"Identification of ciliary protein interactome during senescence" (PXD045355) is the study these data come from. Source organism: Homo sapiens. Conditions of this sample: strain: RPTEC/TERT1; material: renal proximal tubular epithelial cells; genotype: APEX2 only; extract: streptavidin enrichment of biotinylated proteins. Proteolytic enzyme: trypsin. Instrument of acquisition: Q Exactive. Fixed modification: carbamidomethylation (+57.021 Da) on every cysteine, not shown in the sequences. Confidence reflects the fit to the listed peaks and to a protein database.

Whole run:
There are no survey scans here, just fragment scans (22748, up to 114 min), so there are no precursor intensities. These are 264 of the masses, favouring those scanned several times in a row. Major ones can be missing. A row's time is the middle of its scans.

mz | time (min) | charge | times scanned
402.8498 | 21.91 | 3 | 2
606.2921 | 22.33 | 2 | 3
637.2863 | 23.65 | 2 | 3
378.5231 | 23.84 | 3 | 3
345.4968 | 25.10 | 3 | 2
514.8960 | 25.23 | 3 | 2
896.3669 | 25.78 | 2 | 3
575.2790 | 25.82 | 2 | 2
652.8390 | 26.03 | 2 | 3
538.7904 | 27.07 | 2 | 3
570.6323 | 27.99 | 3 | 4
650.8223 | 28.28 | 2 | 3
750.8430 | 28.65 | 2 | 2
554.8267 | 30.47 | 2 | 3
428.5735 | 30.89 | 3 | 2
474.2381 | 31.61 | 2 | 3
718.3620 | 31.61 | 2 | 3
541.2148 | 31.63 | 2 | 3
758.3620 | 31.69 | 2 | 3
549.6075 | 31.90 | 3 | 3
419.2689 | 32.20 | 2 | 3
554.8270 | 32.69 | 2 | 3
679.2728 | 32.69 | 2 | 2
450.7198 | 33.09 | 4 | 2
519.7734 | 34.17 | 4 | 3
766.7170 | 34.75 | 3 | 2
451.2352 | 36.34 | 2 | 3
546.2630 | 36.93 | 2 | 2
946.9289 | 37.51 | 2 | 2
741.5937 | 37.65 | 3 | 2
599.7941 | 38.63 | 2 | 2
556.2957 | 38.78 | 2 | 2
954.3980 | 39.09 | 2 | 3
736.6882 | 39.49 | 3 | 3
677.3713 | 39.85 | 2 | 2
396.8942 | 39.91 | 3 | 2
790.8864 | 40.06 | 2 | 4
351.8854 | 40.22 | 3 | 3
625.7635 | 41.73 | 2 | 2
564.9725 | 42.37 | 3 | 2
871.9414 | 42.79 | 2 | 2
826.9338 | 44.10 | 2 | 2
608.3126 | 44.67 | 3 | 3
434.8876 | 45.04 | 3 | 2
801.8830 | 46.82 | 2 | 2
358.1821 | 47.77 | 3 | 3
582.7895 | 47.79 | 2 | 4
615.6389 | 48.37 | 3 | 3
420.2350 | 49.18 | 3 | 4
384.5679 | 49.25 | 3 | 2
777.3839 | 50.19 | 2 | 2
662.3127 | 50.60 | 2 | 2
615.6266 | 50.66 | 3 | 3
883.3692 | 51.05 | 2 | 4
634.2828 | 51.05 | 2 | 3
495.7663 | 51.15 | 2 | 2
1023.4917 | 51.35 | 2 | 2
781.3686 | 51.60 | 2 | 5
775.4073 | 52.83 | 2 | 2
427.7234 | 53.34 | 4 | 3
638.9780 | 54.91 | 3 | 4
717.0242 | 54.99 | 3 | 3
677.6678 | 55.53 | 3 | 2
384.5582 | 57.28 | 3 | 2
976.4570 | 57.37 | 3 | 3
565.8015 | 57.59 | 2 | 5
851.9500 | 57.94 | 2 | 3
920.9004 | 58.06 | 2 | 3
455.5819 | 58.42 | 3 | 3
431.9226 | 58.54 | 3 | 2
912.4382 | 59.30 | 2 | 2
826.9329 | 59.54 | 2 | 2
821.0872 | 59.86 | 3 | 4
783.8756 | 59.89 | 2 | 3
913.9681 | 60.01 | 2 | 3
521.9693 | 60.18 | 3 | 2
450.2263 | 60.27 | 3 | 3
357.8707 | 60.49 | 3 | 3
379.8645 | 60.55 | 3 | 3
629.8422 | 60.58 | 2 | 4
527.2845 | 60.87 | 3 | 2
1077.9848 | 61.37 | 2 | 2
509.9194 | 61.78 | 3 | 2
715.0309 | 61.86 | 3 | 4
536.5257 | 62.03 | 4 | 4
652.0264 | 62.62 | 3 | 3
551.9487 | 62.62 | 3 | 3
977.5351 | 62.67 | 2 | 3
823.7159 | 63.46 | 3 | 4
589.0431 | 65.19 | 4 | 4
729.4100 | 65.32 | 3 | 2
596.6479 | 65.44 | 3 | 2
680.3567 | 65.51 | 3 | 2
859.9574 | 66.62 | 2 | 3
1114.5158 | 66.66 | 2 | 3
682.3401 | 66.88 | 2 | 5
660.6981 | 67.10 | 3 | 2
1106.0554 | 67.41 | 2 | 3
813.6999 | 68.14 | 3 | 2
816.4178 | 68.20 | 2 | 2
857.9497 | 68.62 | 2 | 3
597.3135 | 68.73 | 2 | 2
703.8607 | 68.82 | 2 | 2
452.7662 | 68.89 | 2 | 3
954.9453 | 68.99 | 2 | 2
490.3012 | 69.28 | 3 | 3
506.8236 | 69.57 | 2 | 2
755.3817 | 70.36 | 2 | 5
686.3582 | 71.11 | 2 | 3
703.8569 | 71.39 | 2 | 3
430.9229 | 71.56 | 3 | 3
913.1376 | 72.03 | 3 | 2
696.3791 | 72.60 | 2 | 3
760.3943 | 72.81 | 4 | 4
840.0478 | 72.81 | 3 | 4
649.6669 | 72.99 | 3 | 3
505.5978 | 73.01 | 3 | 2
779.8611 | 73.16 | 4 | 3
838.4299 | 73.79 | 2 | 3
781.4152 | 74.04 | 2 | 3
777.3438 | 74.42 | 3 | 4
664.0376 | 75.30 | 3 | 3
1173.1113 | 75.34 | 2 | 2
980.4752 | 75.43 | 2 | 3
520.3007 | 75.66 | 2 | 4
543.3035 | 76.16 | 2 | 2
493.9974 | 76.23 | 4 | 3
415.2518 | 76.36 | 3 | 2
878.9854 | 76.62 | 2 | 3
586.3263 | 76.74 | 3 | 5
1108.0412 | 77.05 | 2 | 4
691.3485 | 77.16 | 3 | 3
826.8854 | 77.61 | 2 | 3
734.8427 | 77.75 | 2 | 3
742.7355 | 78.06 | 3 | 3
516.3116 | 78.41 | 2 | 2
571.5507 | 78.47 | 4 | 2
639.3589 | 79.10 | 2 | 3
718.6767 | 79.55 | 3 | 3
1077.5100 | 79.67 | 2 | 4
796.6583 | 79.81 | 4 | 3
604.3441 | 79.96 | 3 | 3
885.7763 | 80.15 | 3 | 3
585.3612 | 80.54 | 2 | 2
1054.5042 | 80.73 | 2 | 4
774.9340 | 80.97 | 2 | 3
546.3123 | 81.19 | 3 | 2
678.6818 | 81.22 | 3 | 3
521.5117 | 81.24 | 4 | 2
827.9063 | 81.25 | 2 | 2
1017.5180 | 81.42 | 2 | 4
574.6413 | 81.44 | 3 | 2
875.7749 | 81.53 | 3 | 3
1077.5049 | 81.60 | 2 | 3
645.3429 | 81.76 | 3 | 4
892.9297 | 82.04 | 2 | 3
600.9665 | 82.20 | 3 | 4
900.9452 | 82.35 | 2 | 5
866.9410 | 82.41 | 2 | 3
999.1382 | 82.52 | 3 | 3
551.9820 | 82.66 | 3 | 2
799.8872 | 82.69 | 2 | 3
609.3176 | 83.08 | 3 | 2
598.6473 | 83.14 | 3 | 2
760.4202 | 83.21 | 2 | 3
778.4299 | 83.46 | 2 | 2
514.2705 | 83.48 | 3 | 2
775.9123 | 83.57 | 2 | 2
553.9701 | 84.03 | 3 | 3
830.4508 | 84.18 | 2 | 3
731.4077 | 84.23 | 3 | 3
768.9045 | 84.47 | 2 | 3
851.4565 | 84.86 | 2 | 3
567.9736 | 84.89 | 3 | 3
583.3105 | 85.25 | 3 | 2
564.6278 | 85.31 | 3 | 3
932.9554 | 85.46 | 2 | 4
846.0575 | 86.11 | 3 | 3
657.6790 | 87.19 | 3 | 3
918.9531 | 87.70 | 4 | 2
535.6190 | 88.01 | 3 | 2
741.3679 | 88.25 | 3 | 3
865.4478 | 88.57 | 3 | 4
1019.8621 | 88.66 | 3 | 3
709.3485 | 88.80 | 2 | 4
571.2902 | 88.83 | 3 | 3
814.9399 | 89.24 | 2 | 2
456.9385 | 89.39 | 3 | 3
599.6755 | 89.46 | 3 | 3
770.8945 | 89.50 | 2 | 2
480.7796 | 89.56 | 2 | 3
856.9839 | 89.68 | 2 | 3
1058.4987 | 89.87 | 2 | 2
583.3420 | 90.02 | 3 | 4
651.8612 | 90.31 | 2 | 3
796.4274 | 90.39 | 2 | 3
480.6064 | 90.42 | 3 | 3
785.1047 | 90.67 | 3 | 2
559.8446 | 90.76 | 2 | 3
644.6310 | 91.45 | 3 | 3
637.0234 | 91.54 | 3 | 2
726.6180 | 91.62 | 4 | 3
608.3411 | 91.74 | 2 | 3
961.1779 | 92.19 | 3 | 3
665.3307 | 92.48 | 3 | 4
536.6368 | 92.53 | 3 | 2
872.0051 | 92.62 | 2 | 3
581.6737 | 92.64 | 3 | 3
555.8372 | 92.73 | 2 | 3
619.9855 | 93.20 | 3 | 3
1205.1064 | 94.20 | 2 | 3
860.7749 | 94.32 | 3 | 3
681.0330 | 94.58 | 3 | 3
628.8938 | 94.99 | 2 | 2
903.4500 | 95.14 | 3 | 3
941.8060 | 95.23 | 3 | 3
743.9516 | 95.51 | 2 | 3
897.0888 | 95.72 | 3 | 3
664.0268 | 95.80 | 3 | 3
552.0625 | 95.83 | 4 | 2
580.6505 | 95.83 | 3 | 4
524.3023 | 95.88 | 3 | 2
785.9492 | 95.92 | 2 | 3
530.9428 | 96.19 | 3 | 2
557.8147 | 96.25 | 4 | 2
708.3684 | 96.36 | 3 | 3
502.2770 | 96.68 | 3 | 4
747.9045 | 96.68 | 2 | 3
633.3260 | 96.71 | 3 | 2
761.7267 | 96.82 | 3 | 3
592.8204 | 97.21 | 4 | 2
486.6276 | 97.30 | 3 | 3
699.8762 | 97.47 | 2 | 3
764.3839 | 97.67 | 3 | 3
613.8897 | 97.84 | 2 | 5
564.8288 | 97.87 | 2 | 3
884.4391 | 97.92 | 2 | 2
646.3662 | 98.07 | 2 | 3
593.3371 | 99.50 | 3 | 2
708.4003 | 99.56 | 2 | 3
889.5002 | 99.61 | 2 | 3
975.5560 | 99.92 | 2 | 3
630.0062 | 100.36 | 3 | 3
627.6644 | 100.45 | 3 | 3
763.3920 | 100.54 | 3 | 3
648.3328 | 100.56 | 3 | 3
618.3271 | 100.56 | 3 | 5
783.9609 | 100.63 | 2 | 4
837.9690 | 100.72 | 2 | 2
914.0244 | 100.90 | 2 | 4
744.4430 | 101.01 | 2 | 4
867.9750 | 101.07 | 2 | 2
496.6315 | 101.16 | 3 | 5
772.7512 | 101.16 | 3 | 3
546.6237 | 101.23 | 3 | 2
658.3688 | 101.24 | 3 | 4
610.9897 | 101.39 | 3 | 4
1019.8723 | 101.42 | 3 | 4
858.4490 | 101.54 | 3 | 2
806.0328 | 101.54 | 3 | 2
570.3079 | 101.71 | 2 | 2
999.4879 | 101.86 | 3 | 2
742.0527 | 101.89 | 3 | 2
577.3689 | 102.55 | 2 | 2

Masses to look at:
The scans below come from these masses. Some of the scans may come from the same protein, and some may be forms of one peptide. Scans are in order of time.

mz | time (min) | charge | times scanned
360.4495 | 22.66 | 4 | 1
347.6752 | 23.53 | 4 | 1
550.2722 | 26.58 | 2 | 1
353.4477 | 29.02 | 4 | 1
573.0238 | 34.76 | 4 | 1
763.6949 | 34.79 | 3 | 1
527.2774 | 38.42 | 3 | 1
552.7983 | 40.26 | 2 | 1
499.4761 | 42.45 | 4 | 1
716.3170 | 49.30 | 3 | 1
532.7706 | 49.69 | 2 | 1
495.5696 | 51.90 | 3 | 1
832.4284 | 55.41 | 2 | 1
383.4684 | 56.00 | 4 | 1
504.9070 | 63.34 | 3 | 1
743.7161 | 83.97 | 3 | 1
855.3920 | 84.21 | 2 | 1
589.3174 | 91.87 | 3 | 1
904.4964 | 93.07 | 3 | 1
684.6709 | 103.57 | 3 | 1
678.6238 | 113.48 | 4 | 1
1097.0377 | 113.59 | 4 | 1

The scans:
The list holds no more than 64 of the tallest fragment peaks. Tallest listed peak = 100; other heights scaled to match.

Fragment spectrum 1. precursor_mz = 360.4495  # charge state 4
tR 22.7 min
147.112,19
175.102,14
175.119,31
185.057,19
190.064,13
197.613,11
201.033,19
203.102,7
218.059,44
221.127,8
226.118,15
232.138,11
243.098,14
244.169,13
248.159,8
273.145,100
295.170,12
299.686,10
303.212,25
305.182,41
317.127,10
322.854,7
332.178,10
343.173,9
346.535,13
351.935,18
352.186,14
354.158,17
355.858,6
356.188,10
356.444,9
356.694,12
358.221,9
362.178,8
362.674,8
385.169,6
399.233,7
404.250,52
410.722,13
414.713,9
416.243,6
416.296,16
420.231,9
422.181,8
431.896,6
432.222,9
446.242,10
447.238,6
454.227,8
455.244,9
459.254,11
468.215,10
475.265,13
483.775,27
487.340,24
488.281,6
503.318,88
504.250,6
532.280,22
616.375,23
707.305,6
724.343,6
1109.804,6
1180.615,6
Proposed sequence: KQHQSDVEALKR - high
Ion assignments:
* 175.119 = y1
* 197.613 = b3^2+
* 244.169 = y4^2+
* 299.686 = y5-H2O^2+
* 303.212 = y2
* 354.158 = b6-NH3^2+
* 356.188 = prec-NH3^4+
* 358.221 = y6^2+
* 362.674 = b6^2+
* 416.296 = y3
* 459.254 = y8^2+
* 468.215 = b8-NH3^2+
* 487.340 = y4
* 616.375 = y5
* 707.305 = b6-NH3
* 724.343 = b6

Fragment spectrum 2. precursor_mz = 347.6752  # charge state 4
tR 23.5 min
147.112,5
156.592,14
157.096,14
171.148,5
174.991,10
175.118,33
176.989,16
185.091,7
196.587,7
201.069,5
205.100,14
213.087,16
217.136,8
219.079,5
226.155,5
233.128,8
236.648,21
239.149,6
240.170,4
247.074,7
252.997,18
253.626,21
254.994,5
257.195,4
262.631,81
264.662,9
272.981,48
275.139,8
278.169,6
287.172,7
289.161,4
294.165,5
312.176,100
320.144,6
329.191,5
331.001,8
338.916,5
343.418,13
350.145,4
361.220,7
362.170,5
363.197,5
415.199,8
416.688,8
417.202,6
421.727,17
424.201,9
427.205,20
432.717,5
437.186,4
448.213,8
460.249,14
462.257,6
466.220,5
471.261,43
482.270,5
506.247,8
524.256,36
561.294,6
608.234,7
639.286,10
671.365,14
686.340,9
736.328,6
Proposed sequence: KKPYTMDPDHR - high
Ion assignments:
* 156.592 = y2^2+
* 175.118 = y1
* 185.091 = internal DP-CO
* 205.100 = y3-H2O^2+
* 213.087 = internal DP
* 219.079 = internal MD-CO
* 226.155 = internal KP
* 240.170 = b2-NH3
* 247.074 = internal MD
* 253.626 = y4-H2O^2+
* 257.195 = b2
* 262.631 = y4^2+
* 294.165 = y2-H2O
* 312.176 = y2
* 320.144 = y5^2+
* 343.418 = prec-NH3^4+
* 350.145 = internal PDH
* 362.170 = internal PYT
* 424.201 = b7-NH3^2+
* 427.205 = y3
* 432.717 = b7^2+
* 506.247 = y4-H2O
* 524.256 = y4
* 608.234 = internal PYTMD
* 639.286 = y5

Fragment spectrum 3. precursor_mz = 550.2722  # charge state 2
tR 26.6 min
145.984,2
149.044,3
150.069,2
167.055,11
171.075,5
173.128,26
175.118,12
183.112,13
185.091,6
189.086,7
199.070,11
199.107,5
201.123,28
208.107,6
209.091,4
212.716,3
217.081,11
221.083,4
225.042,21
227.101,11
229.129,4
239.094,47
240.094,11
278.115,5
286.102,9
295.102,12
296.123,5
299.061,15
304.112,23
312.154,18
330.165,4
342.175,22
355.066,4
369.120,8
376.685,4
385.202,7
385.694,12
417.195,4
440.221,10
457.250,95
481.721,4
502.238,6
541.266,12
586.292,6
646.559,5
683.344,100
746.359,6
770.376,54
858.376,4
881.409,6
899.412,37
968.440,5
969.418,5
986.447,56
Proposed sequence: ISESPEPGQR - high
Ion assignments:
* 173.128 = a2
* 175.118 = y1
* 183.112 = b2-H2O
* 185.091 = internal SP
* 189.086 = internal SE-CO
* 199.070 = internal SE-H2O
* 199.107 = internal PE-CO
* 201.123 = b2
* 209.091 = internal PE-H2O
* 217.081 = internal SE
* 227.101 = internal PE
* 286.102 = internal SES-H2O
* 304.112 = internal SES
* 312.154 = b3-H2O
* 330.165 = b3
* 342.175 = y6^2+
* 376.685 = y7-H2O^2+
* 385.694 = y7^2+
* 417.195 = b4
* 440.221 = y4-NH3
* 457.250 = y4
* 541.266 = prec-H2O^2+
* 586.292 = y5
* 683.344 = y6
* 770.376 = y7
* 881.409 = y8-H2O
* 899.412 = y8
* 968.440 = y9-H2O
* 969.418 = y9-NH3
* 986.447 = y9

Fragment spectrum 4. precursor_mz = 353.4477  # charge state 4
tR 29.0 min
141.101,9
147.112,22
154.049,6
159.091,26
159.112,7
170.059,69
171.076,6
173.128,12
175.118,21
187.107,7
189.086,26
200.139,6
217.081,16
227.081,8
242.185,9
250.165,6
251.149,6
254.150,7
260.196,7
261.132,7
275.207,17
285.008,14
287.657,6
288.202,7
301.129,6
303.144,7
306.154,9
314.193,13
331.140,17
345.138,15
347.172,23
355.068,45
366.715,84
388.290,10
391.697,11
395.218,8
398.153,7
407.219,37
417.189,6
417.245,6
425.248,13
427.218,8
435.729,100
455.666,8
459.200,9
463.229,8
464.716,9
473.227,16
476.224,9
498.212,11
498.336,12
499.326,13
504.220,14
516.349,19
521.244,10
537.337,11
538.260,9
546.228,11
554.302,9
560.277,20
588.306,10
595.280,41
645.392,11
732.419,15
Proposed sequence: NIHQSVSEQIKK - high
Ion assignments:
* 147.112 = y1
* 200.139 = a2
* 250.165 = y4-NH3^2+
* 275.207 = y2
* 314.193 = y5-H2O^2+
* 345.138 = internal SEQ
* 366.715 = y6^2+
* 388.290 = y3
* 395.218 = y10^3+
* 476.224 = b4-NH3
* 498.336 = y4-H2O
* 499.326 = y4-NH3
* 516.349 = y4
* 560.277 = b10-NH3^2+
* 645.392 = y5
* 732.419 = y6

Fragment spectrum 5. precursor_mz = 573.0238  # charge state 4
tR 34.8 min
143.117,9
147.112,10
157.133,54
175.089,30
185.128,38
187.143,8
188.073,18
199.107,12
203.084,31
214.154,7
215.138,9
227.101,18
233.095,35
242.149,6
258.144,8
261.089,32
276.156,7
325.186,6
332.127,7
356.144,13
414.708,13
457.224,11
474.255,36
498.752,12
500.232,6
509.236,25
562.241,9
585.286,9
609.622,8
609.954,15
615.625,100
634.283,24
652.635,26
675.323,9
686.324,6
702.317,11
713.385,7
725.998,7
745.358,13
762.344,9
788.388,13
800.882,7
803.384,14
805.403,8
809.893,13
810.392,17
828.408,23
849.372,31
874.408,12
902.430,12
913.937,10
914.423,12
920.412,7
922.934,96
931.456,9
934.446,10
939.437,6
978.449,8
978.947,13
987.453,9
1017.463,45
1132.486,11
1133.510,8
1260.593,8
Proposed sequence: LAMEPEETKKDPASQCPTEK - high
Ion assignments:
* 147.112 = y1
* 157.133 = a2
* 175.089 = internal AM-CO
* 185.128 = b2
* 199.107 = internal PT
* 203.084 = internal AM
* 227.101 = internal EP
* 233.095 = internal ME-CO
* 258.144 = y2-H2O
* 261.089 = internal ME
* 276.156 = y2
* 332.127 = internal AME
* 356.144 = internal EPE
* 457.224 = b12^3+
* 474.255 = y4
* 500.232 = y9-H2O^2+
* 509.236 = y9^2+
* 585.286 = internal PEETK
* 615.625 = y16^3+
* 634.283 = y5
* 686.324 = y12-NH3^2+
* 702.317 = y18^3+
* 713.385 = internal PEETKK
* 725.998 = y19^3+
* 745.358 = y13^2+
* 762.344 = y6
* 800.882 = y14-H2O^2+
* 809.893 = y14^2+
* 810.392 = y14^2+ 13C
* 828.408 = b15^2+
* 849.372 = y7
* 874.408 = y15^2+
* 913.937 = y16-H2O^2+
* 914.423 = y16-NH3^2+
* 920.412 = y8
* 922.934 = y16^2+
* 978.449 = y17-H2O^2+
* 978.947 = y17-NH3^2+
* 987.453 = y17^2+
* 1017.463 = y9
* 1132.486 = y10
* 1260.593 = y11

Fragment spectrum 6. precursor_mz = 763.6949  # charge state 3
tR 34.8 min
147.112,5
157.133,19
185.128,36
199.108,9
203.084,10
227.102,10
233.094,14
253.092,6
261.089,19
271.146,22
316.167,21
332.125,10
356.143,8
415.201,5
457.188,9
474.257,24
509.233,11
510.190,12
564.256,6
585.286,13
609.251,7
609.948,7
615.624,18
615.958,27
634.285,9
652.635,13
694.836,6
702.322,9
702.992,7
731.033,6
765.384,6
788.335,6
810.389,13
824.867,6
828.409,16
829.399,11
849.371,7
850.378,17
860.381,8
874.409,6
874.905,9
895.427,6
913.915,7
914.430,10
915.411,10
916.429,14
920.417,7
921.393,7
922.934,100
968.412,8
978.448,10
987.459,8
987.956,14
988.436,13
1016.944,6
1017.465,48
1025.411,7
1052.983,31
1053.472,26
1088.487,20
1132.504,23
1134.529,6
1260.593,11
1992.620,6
Same neutral mass as scan 5, in a different charge state and at about the same time. The peaks in common include scan 5's y9, y9^2+, y10, y11, y15^2+, y16^2+, y17^2+ and y18^3+.
Proposed sequence: LAMEPEETKKDPASQCPTEK - high
Ion assignments:
* 147.112 = y1
* 157.133 = a2
* 185.128 = b2
* 199.108 = internal PT
* 203.084 = internal AM
* 227.102 = internal EP
* 233.094 = internal ME-CO
* 261.089 = internal ME
* 316.167 = b3
* 332.125 = internal AME
* 356.143 = internal EPE
* 457.188 = internal PEET
* 474.257 = y4
* 509.233 = y9^2+
* 585.286 = internal PEETK
* 634.285 = y5
* 694.836 = y12^2+
* 702.322 = y18^3+
* 828.409 = b15^2+
* 849.371 = y7
* 874.409 = y15^2+
* 874.905 = y15^2+ 13C
* 914.430 = y16-NH3^2+
* 920.417 = y8
* 922.934 = y16^2+
* 978.448 = y17-H2O^2+
* 987.459 = y17^2+
* 987.956 = y17^2+ 13C
* 1017.465 = y9
* 1052.983 = y18^2+
* 1088.487 = y19^2+
* 1132.504 = y10
* 1260.593 = y11

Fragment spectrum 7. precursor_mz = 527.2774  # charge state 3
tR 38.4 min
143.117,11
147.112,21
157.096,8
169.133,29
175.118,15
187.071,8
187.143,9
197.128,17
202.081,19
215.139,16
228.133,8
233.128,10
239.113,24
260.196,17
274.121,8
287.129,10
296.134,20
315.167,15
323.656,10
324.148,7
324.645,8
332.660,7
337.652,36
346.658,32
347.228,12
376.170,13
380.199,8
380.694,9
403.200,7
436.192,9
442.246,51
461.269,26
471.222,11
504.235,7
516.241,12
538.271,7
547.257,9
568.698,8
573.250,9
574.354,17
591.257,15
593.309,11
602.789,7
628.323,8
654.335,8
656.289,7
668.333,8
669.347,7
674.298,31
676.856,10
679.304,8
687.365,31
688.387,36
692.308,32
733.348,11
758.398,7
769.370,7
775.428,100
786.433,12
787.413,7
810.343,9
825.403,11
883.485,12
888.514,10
Proposed sequence: THHTNTLSNINSIK - high
Ion assignments:
* 147.112 = y1
* 187.143 = internal TL-CO
* 197.128 = internal TL-H2O
* 202.081 = internal SN
* 215.139 = internal TL
* 228.133 = internal NI
* 239.113 = b2
* 260.196 = y2
* 287.129 = b5-H2O^2+
* 296.134 = b5^2+
* 315.167 = internal LSN
* 337.652 = b6-H2O^2+
* 346.658 = b6^2+
* 347.228 = y3
* 376.170 = b3
* 403.200 = b7^2+
* 461.269 = y4
* 573.250 = b5-H2O
* 574.354 = y5
* 591.257 = b5
* 674.298 = b6-H2O
* 692.308 = b6
* 758.398 = y7-NH3
* 775.428 = y7
* 888.514 = y8

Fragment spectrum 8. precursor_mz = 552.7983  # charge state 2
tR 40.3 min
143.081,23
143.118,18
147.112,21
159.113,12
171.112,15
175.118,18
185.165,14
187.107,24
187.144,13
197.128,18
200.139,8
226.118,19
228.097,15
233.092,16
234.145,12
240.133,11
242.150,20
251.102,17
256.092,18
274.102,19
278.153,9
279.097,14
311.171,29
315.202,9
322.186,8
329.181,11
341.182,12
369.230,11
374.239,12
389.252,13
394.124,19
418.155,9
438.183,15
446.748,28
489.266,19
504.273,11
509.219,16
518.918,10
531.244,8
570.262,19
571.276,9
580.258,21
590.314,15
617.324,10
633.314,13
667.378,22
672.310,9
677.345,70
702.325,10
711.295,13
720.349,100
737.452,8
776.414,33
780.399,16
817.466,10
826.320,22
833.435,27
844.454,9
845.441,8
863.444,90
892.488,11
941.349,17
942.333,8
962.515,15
Proposed sequence: AAVSVSTDNIK - high
Ion assignments:
* 143.081 = b2
* 147.112 = y1
* 242.150 = b3
* 311.171 = b4-H2O
* 329.181 = b4
* 374.239 = y3
* 418.155 = internal STDN
* 489.266 = y4
* 590.314 = y5
* 677.345 = y6
* 776.414 = y7
* 845.441 = y8-H2O
* 863.444 = y8
* 962.515 = y9
Probably co-isolated: YDDMAACMK (2+, m/z 552.71): y2 278.153, b2 279.097, b3 394.124, y3 438.183, y4 509.219, y5 580.258, y6 711.295, y7 826.320, y8 941.349

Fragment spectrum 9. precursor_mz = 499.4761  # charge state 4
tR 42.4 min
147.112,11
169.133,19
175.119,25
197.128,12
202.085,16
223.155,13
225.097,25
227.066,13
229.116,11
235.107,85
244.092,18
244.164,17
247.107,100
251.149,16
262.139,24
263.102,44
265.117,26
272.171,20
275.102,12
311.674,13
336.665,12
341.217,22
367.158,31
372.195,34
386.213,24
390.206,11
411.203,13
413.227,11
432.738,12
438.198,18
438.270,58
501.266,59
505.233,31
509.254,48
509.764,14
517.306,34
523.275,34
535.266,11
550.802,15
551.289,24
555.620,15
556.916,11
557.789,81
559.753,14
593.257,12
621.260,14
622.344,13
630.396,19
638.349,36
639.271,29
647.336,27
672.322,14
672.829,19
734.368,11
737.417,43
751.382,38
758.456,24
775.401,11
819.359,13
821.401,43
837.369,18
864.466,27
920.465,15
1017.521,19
Proposed sequence: EYEDNDEVHIEVHNPR - high
Ion assignments:
* 175.119 = y1
* 262.139 = y4^2+
* 265.117 = a2
* 272.171 = y2
* 275.102 = b2-H2O
* 311.674 = y5^2+
* 386.213 = y3
* 432.738 = y7^2+
* 501.266 = y8^2+
* 523.275 = y4
* 550.802 = y9^2+
* 622.344 = y5
* 672.829 = y11^2+
* 751.382 = y6
* 864.466 = y7
Probably co-isolated: DFVEAPPPK (2+, m/z 500.26): y1 147.112, y2 244.164, b2 263.102, y3 341.217, y4 438.270, y6 638.349, y7 737.417

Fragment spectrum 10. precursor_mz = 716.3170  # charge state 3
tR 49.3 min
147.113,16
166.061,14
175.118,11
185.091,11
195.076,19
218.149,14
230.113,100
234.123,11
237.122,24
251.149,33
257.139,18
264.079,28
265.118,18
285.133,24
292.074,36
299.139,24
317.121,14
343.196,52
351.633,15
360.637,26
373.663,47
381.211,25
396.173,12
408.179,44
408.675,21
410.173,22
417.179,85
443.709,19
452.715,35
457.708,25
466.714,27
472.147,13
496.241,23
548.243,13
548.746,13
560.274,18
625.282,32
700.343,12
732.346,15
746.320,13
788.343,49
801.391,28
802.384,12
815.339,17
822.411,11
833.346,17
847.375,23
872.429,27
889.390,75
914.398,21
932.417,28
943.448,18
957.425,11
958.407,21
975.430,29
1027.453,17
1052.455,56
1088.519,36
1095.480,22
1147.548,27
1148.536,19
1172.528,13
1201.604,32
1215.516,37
Proposed sequence: IHENHDSVYYTYEDYAK - high
Ion assignments:
* 147.113 = y1
* 218.149 = y2
* 237.122 = internal YT-CO
* 251.149 = b2
* 265.118 = internal YT
* 373.663 = b6^2+
* 381.211 = y3
* 417.179 = b7^2+
* 457.708 = b8-H2O^2+
* 466.714 = b8^2+
* 496.241 = y4
* 548.243 = b9^2+
* 548.746 = b9^2+ 13C
* 625.282 = y5
* 746.320 = b6
* 788.343 = y6
* 815.339 = b7-H2O
* 833.346 = b7
* 889.390 = y7
* 932.417 = b8
* 1052.455 = y8
* 1095.480 = b9
* 1215.516 = y9

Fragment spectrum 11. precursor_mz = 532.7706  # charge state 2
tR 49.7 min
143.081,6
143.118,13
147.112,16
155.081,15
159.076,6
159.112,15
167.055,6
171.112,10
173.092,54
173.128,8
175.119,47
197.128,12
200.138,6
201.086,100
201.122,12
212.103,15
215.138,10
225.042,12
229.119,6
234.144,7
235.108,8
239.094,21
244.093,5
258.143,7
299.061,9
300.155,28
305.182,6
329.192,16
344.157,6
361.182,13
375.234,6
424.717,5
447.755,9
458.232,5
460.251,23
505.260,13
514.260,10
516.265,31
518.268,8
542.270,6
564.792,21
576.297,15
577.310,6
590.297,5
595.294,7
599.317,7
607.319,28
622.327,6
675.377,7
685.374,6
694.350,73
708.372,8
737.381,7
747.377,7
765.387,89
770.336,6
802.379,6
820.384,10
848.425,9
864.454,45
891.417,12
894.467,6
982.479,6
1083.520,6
Proposed sequence: AEVASFVADR - high
Ion assignments:
* 143.118 = internal VA-CO
* 159.076 = internal AS
* 171.112 = internal VA
* 173.092 = a2
* 175.119 = y1
* 201.086 = b2
* 201.122 = internal EV-CO
* 229.119 = internal EV
* 235.108 = internal SF
* 258.143 = internal VAS
* 300.155 = b3
* 344.157 = y3-NH3
* 361.182 = y3
* 460.251 = y4
* 590.297 = y5-NH3
* 607.319 = y5
* 694.350 = y6
* 747.377 = y7-H2O
* 765.387 = y7
* 864.454 = y8

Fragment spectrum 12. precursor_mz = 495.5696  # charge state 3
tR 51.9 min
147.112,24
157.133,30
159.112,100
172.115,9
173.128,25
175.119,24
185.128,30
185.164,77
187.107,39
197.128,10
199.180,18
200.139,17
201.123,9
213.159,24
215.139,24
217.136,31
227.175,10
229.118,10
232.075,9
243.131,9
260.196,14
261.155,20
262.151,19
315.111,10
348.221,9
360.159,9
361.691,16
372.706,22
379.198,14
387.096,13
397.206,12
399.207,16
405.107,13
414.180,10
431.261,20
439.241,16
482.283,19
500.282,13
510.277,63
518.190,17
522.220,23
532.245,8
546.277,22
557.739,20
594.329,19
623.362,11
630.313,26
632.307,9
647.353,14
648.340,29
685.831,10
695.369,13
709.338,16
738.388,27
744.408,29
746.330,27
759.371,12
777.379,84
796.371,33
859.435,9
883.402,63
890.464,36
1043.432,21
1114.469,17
Proposed sequence: SVLAACSSYFHSR - high
Ion assignments:
* 159.112 = a2
* 175.119 = y1
* 187.107 = b2
* 262.151 = y2
* 399.207 = y3
* 522.220 = y8^2+
* 546.277 = y4
* 557.739 = y9^2+
* 709.338 = y5
* 796.371 = y6
* 883.402 = y7
* 1043.432 = y8
* 1114.469 = y9

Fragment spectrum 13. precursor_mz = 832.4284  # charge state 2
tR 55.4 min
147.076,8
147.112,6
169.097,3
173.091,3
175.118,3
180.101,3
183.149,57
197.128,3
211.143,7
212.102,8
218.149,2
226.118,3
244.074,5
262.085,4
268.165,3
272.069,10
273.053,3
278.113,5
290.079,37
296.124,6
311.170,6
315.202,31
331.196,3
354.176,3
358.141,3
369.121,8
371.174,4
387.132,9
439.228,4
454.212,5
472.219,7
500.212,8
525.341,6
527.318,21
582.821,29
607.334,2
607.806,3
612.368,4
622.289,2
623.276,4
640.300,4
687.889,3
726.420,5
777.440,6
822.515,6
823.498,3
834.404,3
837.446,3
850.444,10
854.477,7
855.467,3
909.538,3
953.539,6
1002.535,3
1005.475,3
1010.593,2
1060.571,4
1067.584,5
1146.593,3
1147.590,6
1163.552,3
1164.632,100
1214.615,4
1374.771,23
Proposed sequence: ECPIPNVQNSPIPAK - high
Ion assignments:
* 147.112 = y1
* 169.097 = internal PA
* 183.149 = internal PI-CO
* 211.143 = internal PI
* 212.102 = internal PN
* 218.149 = y2
* 262.085 = a2
* 272.069 = b2-H2O
* 290.079 = b2
* 311.170 = internal PNV
* 315.202 = y3
* 369.121 = b3-H2O
* 371.174 = internal CPI
* 387.132 = b3
* 439.228 = internal PNVQ
* 472.219 = a4
* 500.212 = b4
* 525.341 = y5
* 582.821 = y11^2+
* 612.368 = y6
* 640.300 = internal PNVQNS
* 687.889 = y13^2+
* 837.446 = y8-NH3
* 854.477 = y8
* 953.539 = y9
* 1067.584 = y10
* 1164.632 = y11
* 1374.771 = y13

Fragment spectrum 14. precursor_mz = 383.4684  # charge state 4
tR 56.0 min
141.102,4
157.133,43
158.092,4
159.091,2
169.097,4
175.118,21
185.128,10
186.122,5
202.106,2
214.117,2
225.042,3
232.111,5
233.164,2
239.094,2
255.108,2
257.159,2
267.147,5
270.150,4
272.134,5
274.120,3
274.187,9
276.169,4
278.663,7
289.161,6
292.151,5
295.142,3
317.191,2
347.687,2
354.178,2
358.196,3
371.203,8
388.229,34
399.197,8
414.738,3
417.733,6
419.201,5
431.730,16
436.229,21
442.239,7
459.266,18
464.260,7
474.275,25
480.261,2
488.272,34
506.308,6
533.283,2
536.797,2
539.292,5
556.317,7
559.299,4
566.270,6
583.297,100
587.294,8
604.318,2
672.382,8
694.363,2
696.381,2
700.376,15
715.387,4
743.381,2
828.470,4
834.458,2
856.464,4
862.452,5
Proposed sequence: FKFDRPALPANVR - high
Ion assignments:
* 158.092 = y1-NH3
* 175.118 = y1
* 257.159 = y2-NH3
* 270.150 = y5-NH3^2+
* 274.187 = y2
* 276.169 = b2
* 278.663 = y5^2+
* 347.687 = b5^2+
* 371.203 = y3-NH3
* 388.229 = y3
* 419.201 = internal FDR
* 431.730 = b7^2+
* 442.239 = y4-NH3
* 459.266 = y4
* 488.272 = b8^2+
* 536.797 = b9^2+
* 539.292 = y5-NH3
* 556.317 = y5
* 694.363 = b5
* 834.458 = a7
* 862.452 = b7

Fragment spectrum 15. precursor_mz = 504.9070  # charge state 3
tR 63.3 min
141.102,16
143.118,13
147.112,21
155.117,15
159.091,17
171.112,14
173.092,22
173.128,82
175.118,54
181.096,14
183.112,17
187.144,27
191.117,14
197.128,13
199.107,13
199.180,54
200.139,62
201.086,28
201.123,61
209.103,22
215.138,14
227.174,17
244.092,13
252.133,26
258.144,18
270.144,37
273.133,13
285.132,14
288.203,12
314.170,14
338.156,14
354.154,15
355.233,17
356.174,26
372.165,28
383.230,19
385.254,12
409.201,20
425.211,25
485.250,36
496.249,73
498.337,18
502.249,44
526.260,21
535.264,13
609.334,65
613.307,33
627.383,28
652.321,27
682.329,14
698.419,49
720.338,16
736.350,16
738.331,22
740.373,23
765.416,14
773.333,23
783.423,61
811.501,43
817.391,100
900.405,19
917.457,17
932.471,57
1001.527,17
Proposed sequence: HAYLQCMLASYR - high
Ion assignments:
* 175.118 = y1
* 209.103 = b2
* 354.154 = b3-H2O
* 372.165 = b3
* 425.211 = y3
* 485.250 = b4
* 496.249 = y4
* 609.334 = y5
* 613.307 = b5
* 740.373 = y6
* 773.333 = b6
* 900.405 = y7

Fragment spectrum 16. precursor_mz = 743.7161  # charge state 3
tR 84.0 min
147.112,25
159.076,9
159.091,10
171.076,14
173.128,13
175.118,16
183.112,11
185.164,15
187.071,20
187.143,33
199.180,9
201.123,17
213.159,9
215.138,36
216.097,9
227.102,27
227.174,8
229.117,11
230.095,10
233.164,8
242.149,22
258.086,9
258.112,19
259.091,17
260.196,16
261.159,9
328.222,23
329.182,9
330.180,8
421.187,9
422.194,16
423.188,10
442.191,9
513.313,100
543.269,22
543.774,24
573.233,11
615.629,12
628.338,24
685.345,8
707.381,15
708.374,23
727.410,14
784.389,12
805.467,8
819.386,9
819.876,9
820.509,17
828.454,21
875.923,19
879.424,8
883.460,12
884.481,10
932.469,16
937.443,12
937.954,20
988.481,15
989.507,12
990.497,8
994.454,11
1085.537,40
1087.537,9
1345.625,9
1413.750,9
Proposed sequence: TLLITNIDMEPCTVDPQLR - high
Ion assignments:
* 175.118 = y1
* 187.143 = a2
* 215.138 = b2
* 328.222 = b3
* 329.182 = internal ITN
* 513.313 = y4
* 543.269 = y9^2+
* 543.774 = y9^2+ 13C
* 573.233 = internal PCTVD
* 628.338 = y5
* 727.410 = y6
* 828.454 = y7
* 988.481 = y8
* 1085.537 = y9
* 1345.625 = y11

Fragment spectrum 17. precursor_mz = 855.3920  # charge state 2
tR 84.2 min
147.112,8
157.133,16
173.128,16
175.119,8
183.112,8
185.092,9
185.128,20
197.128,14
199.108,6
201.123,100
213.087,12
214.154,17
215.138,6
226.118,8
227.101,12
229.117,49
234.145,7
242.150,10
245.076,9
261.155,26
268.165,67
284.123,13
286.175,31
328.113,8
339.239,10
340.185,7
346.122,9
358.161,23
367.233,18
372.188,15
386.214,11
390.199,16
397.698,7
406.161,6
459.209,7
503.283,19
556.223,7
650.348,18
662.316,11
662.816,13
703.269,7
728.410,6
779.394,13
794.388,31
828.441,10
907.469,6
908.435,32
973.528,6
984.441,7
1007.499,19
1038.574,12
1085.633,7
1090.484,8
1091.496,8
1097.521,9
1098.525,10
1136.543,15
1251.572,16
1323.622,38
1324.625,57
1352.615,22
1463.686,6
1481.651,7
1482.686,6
Proposed sequence: DLETDEVEEFLENK - high
Ion assignments:
* 147.112 = y1
* 201.123 = a2
* 229.117 = b2
* 245.076 = internal DE
* 261.155 = y2
* 328.113 = internal ETD-H2O
* 346.122 = internal ETD
* 358.161 = b3
* 372.188 = y3-H2O
* 390.199 = y3
* 406.161 = internal EEF
* 459.209 = b4
* 503.283 = y4
* 556.223 = b5-H2O
* 650.348 = y5
* 703.269 = b6
* 779.394 = y6
* 908.435 = y7
* 1007.499 = y8
* 1136.543 = y9
* 1251.572 = y10
* 1352.615 = y11
* 1481.651 = y12
Probably co-isolated: ALTVPELTQQMFDSK (2+, m/z 854.43): b2 185.128, y2 234.145, b3 286.175, y8 984.441, y9 1097.521, y11 1323.622

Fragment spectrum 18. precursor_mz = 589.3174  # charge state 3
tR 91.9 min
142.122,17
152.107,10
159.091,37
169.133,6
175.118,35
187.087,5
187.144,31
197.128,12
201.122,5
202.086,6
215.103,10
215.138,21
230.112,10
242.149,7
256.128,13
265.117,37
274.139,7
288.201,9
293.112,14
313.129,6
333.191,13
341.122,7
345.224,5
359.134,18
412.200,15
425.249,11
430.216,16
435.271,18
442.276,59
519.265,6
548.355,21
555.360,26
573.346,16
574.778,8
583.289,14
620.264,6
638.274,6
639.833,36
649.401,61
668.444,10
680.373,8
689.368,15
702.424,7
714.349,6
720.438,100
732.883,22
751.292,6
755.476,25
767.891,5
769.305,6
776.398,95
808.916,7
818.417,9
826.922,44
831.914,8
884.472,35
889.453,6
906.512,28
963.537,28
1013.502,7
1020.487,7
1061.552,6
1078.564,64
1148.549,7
Proposed sequence: LTSSVLQMAFDELRR - fairly high
Ion assignments:
* 175.118 = y1
* 187.144 = a2
* 197.128 = b2-H2O
* 215.138 = b2
* 256.128 = internal SSV-H2O
* 274.139 = internal SSV
* 519.265 = y8^2+
* 573.346 = y4
* 574.778 = y9-NH3^2+
* 583.289 = y9^2+
* 639.833 = y10^2+
* 689.368 = y11^2+
* 732.883 = y12^2+
* 767.891 = y13-NH3^2+
* 776.398 = y13^2+
* 818.417 = y6-NH3
* 826.922 = y14^2+
* 889.453 = y7-NH3
* 1020.487 = y8-NH3
* 1078.564 = b10
* 1148.549 = y9-NH3

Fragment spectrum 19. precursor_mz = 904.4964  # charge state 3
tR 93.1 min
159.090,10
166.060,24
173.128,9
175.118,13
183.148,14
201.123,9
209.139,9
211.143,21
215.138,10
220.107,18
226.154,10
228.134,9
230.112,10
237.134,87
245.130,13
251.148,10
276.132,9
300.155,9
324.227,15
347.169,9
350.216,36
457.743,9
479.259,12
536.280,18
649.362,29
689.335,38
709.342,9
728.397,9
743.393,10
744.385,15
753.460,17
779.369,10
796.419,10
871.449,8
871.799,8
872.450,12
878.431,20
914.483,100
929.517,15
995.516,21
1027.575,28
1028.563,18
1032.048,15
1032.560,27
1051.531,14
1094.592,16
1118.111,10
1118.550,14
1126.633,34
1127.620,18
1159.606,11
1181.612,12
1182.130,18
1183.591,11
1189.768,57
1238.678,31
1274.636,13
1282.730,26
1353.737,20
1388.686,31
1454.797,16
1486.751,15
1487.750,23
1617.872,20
Proposed sequence: VHLEGIFQAVYTAGVVLPKPVGTCR - high
Ion assignments:
* 175.118 = y1
* 183.148 = internal LP-CO
* 209.139 = a2
* 211.143 = internal LP
* 226.154 = internal PK
* 228.134 = internal AGV
* 230.112 = internal TAG
* 237.134 = b2
* 251.148 = internal HL
* 276.132 = internal FQ
* 300.155 = internal LEG
* 347.169 = internal FQA
* 350.216 = b3
* 457.743 = y8^2+
* 479.259 = b4
* 536.280 = b5
* 649.362 = b6
* 689.335 = y6
* 796.419 = b7
* 914.483 = y8
* 995.516 = b9
* 1027.575 = y9
* 1032.048 = y19^2+
* 1094.592 = b10
* 1126.633 = y10
* 1181.612 = y22^2+
* 1282.730 = y12
* 1353.737 = y13
* 1454.797 = y14
* 1486.751 = b14
* 1487.750 = b14 13C
* 1617.872 = y15

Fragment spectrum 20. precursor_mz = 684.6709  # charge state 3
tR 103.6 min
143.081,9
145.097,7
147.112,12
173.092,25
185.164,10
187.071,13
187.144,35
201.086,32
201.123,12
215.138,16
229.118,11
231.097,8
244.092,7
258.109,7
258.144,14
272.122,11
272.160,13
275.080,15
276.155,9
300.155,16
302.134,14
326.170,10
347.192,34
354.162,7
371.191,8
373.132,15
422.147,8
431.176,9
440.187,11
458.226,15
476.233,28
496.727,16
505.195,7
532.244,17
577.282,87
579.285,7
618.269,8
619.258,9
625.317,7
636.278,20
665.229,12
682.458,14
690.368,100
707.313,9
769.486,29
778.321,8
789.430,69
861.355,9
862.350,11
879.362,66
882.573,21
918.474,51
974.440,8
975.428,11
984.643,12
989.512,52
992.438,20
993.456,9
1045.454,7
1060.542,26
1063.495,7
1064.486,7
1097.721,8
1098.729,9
Proposed sequence: TLCNFAGDLAAEVITEAEK - high
Ion assignments:
* 143.081 = internal AA
* 147.112 = y1
* 173.092 = internal AE-CO
* 187.144 = a2
* 201.086 = internal AE
* 201.123 = internal DL-CO
* 215.138 = b2
* 229.118 = internal DL
* 231.097 = internal TE
* 244.092 = internal AGD
* 258.144 = y2-H2O
* 272.122 = internal AAE
* 275.080 = internal CN
* 276.155 = y2
* 300.155 = internal DLA
* 302.134 = internal TEA
* 347.192 = y3
* 371.191 = internal DLAA
* 422.147 = internal CNF
* 431.176 = internal TEAE
* 458.226 = y4-H2O
* 476.233 = y4
* 577.282 = y5
* 618.269 = b5-H2O
* 619.258 = b5-NH3
* 636.278 = b5
* 690.368 = y6
* 707.313 = b6
* 789.430 = y7
* 861.355 = b8-H2O
* 879.362 = b8
* 918.474 = y8
* 974.440 = b9-H2O
* 975.428 = b9-NH3
* 989.512 = y9
* 992.438 = b9
* 1060.542 = y10
* 1063.495 = b10

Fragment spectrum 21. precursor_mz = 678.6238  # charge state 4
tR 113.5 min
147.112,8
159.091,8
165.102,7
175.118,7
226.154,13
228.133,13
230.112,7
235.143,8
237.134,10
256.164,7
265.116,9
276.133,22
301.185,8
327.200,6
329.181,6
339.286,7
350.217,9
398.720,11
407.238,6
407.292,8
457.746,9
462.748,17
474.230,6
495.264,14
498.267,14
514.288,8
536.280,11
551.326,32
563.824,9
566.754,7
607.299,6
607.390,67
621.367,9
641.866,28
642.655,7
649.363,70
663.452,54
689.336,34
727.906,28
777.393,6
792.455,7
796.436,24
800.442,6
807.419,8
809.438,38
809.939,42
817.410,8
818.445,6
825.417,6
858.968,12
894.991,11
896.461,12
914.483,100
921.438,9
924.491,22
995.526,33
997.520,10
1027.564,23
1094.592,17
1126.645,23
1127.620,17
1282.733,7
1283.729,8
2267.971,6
The same neutral mass as scan 19, at another charge, but 20 min later. The peaks in common include scan 19's b10, y1, y6, y8, y8^2+, y9, y10 and y12.
Proposed sequence: VHLEGIFQAVYTAGVVLPKPVGTCR - high
Ion assignments:
* 175.118 = y1
* 226.154 = internal PK
* 228.133 = internal AGV
* 230.112 = internal TAG
* 237.134 = b2
* 256.164 = internal GVV
* 265.116 = internal YT
* 276.133 = internal FQ
* 327.200 = internal AGVV
* 329.181 = internal TAGV
* 350.217 = b3
* 398.720 = b7^2+
* 457.746 = y8^2+
* 462.748 = b8^2+
* 498.267 = b9^2+
* 514.288 = y9^2+
* 536.280 = b5
* 563.824 = y10^2+
* 621.367 = a6
* 641.866 = y12^2+
* 649.363 = b6
* 689.336 = y6
* 727.906 = y14^2+
* 796.436 = b7
* 809.438 = y15^2+
* 809.939 = y15^2+ 13C
* 858.968 = y16^2+
* 914.483 = y8
* 924.491 = b8
* 995.526 = b9
* 1027.564 = y9
* 1094.592 = b10
* 1126.645 = y10
* 1282.733 = y12
* 1283.729 = y12 13C

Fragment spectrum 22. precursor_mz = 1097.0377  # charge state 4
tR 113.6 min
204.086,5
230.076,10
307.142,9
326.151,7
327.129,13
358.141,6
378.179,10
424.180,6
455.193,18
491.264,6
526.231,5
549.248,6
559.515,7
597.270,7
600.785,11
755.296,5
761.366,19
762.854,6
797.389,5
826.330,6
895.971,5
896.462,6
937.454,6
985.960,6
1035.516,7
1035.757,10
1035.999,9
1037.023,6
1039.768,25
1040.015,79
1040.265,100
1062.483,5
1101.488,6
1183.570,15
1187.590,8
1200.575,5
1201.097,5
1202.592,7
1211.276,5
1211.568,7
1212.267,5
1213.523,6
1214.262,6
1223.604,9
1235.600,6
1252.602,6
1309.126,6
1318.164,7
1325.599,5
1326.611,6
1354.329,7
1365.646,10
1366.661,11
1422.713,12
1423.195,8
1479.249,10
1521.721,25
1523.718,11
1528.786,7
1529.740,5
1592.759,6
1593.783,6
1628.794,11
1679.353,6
Proposed sequence: NDPPMEAAGFTAQVIILNHPGQISAGYAPVLDCHTAHIACK - fairly high
Ion assignments:
* 230.076 = b2
* 307.142 = y2
* 326.151 = internal PPM
* 327.129 = b3
* 358.141 = internal PME
* 378.179 = y3
* 424.180 = b4
* 455.193 = internal PPME
* 491.264 = y4
* 526.231 = internal PPMEA
* 549.248 = y9^2+
* 597.270 = internal PPMEAA
* 755.296 = b7
* 761.366 = y13^2+
* 826.330 = b8
* 937.454 = y8
* 985.960 = y18^2+
* 1039.768 = y39^4+
* 1040.015 = y39^4+ 13C
* 1040.265 = y39^4+ 13C2
* 1183.570 = y22^2+
* 1309.126 = y24^2+
* 1325.599 = y11
* 1326.611 = y11 13C
* 1365.646 = y25^2+
* 1521.721 = y13
* 1592.759 = y14

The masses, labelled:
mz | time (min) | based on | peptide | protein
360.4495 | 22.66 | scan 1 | KQHQSDVEALKR | TRIOBP
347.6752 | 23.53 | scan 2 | KKPYTMDPDHR | AP3B1
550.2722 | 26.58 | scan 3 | ISESPEPGQR | BACH1
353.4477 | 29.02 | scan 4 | NIHQSVSEQIKK | CAMK1
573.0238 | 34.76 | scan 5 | LAMEPEETKKDPASQCPTEK | BACH1
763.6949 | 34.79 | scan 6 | LAMEPEETKKDPASQCPTEK | BACH1
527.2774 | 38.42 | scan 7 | THHTNTLSNINSIK | AKAP11
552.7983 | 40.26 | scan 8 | AAVSVSTDNIK | AKAP11
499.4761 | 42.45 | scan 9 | EYEDNDEVHIEVHNPR | CPSF3
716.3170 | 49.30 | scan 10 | IHENHDSVYYTYEDYAK | AKAP11
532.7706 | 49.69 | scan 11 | AEVASFVADR | SAC3D1
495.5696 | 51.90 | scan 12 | SVLAACSSYFHSR | BACH1
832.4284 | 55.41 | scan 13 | ECPIPNVQNSPIPAK | AAK1
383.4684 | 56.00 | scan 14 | FKFDRPALPANVR | AKAP11
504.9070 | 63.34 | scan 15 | HAYLQCMLASYR | GCN1
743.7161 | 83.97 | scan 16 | TLLITNIDMEPCTVDPQLR | AKAP11
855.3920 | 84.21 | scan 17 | DLETDEVEEFLENK | BACH1
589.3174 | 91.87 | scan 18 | LTSSVLQMAFDELRR | AKAP11
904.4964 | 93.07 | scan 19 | VHLEGIFQAVYTAGVVLPKPVGTCR | NMT1
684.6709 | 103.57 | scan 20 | TLCNFAGDLAAEVITEAEK | AKAP11
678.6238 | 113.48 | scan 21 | VHLEGIFQAVYTAGVVLPKPVGTCR | NMT1
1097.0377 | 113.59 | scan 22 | NDPPMEAAGFTAQVIILNHPGQISAGYAPVLDCHTAHIACK | -

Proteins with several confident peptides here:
- Scans 3, 5, 6, 12 and 17: 4 peptides of Transcription regulator protein BACH1 (BACH1, O14867). These scans cover residues 50-62, 164-177, 284-303 and 442-451 of its 736 residues.
- Scans 7, 8, 10, 14, 16, 18 and 20: 7 peptides of A-kinase anchor protein 11 (AKAP11, Q9UKA4). These scans cover residues 401-413, 477-493, 506-519, 587-601, 716-726, 1255-1273 and 1809-1827 of its 1901 residues.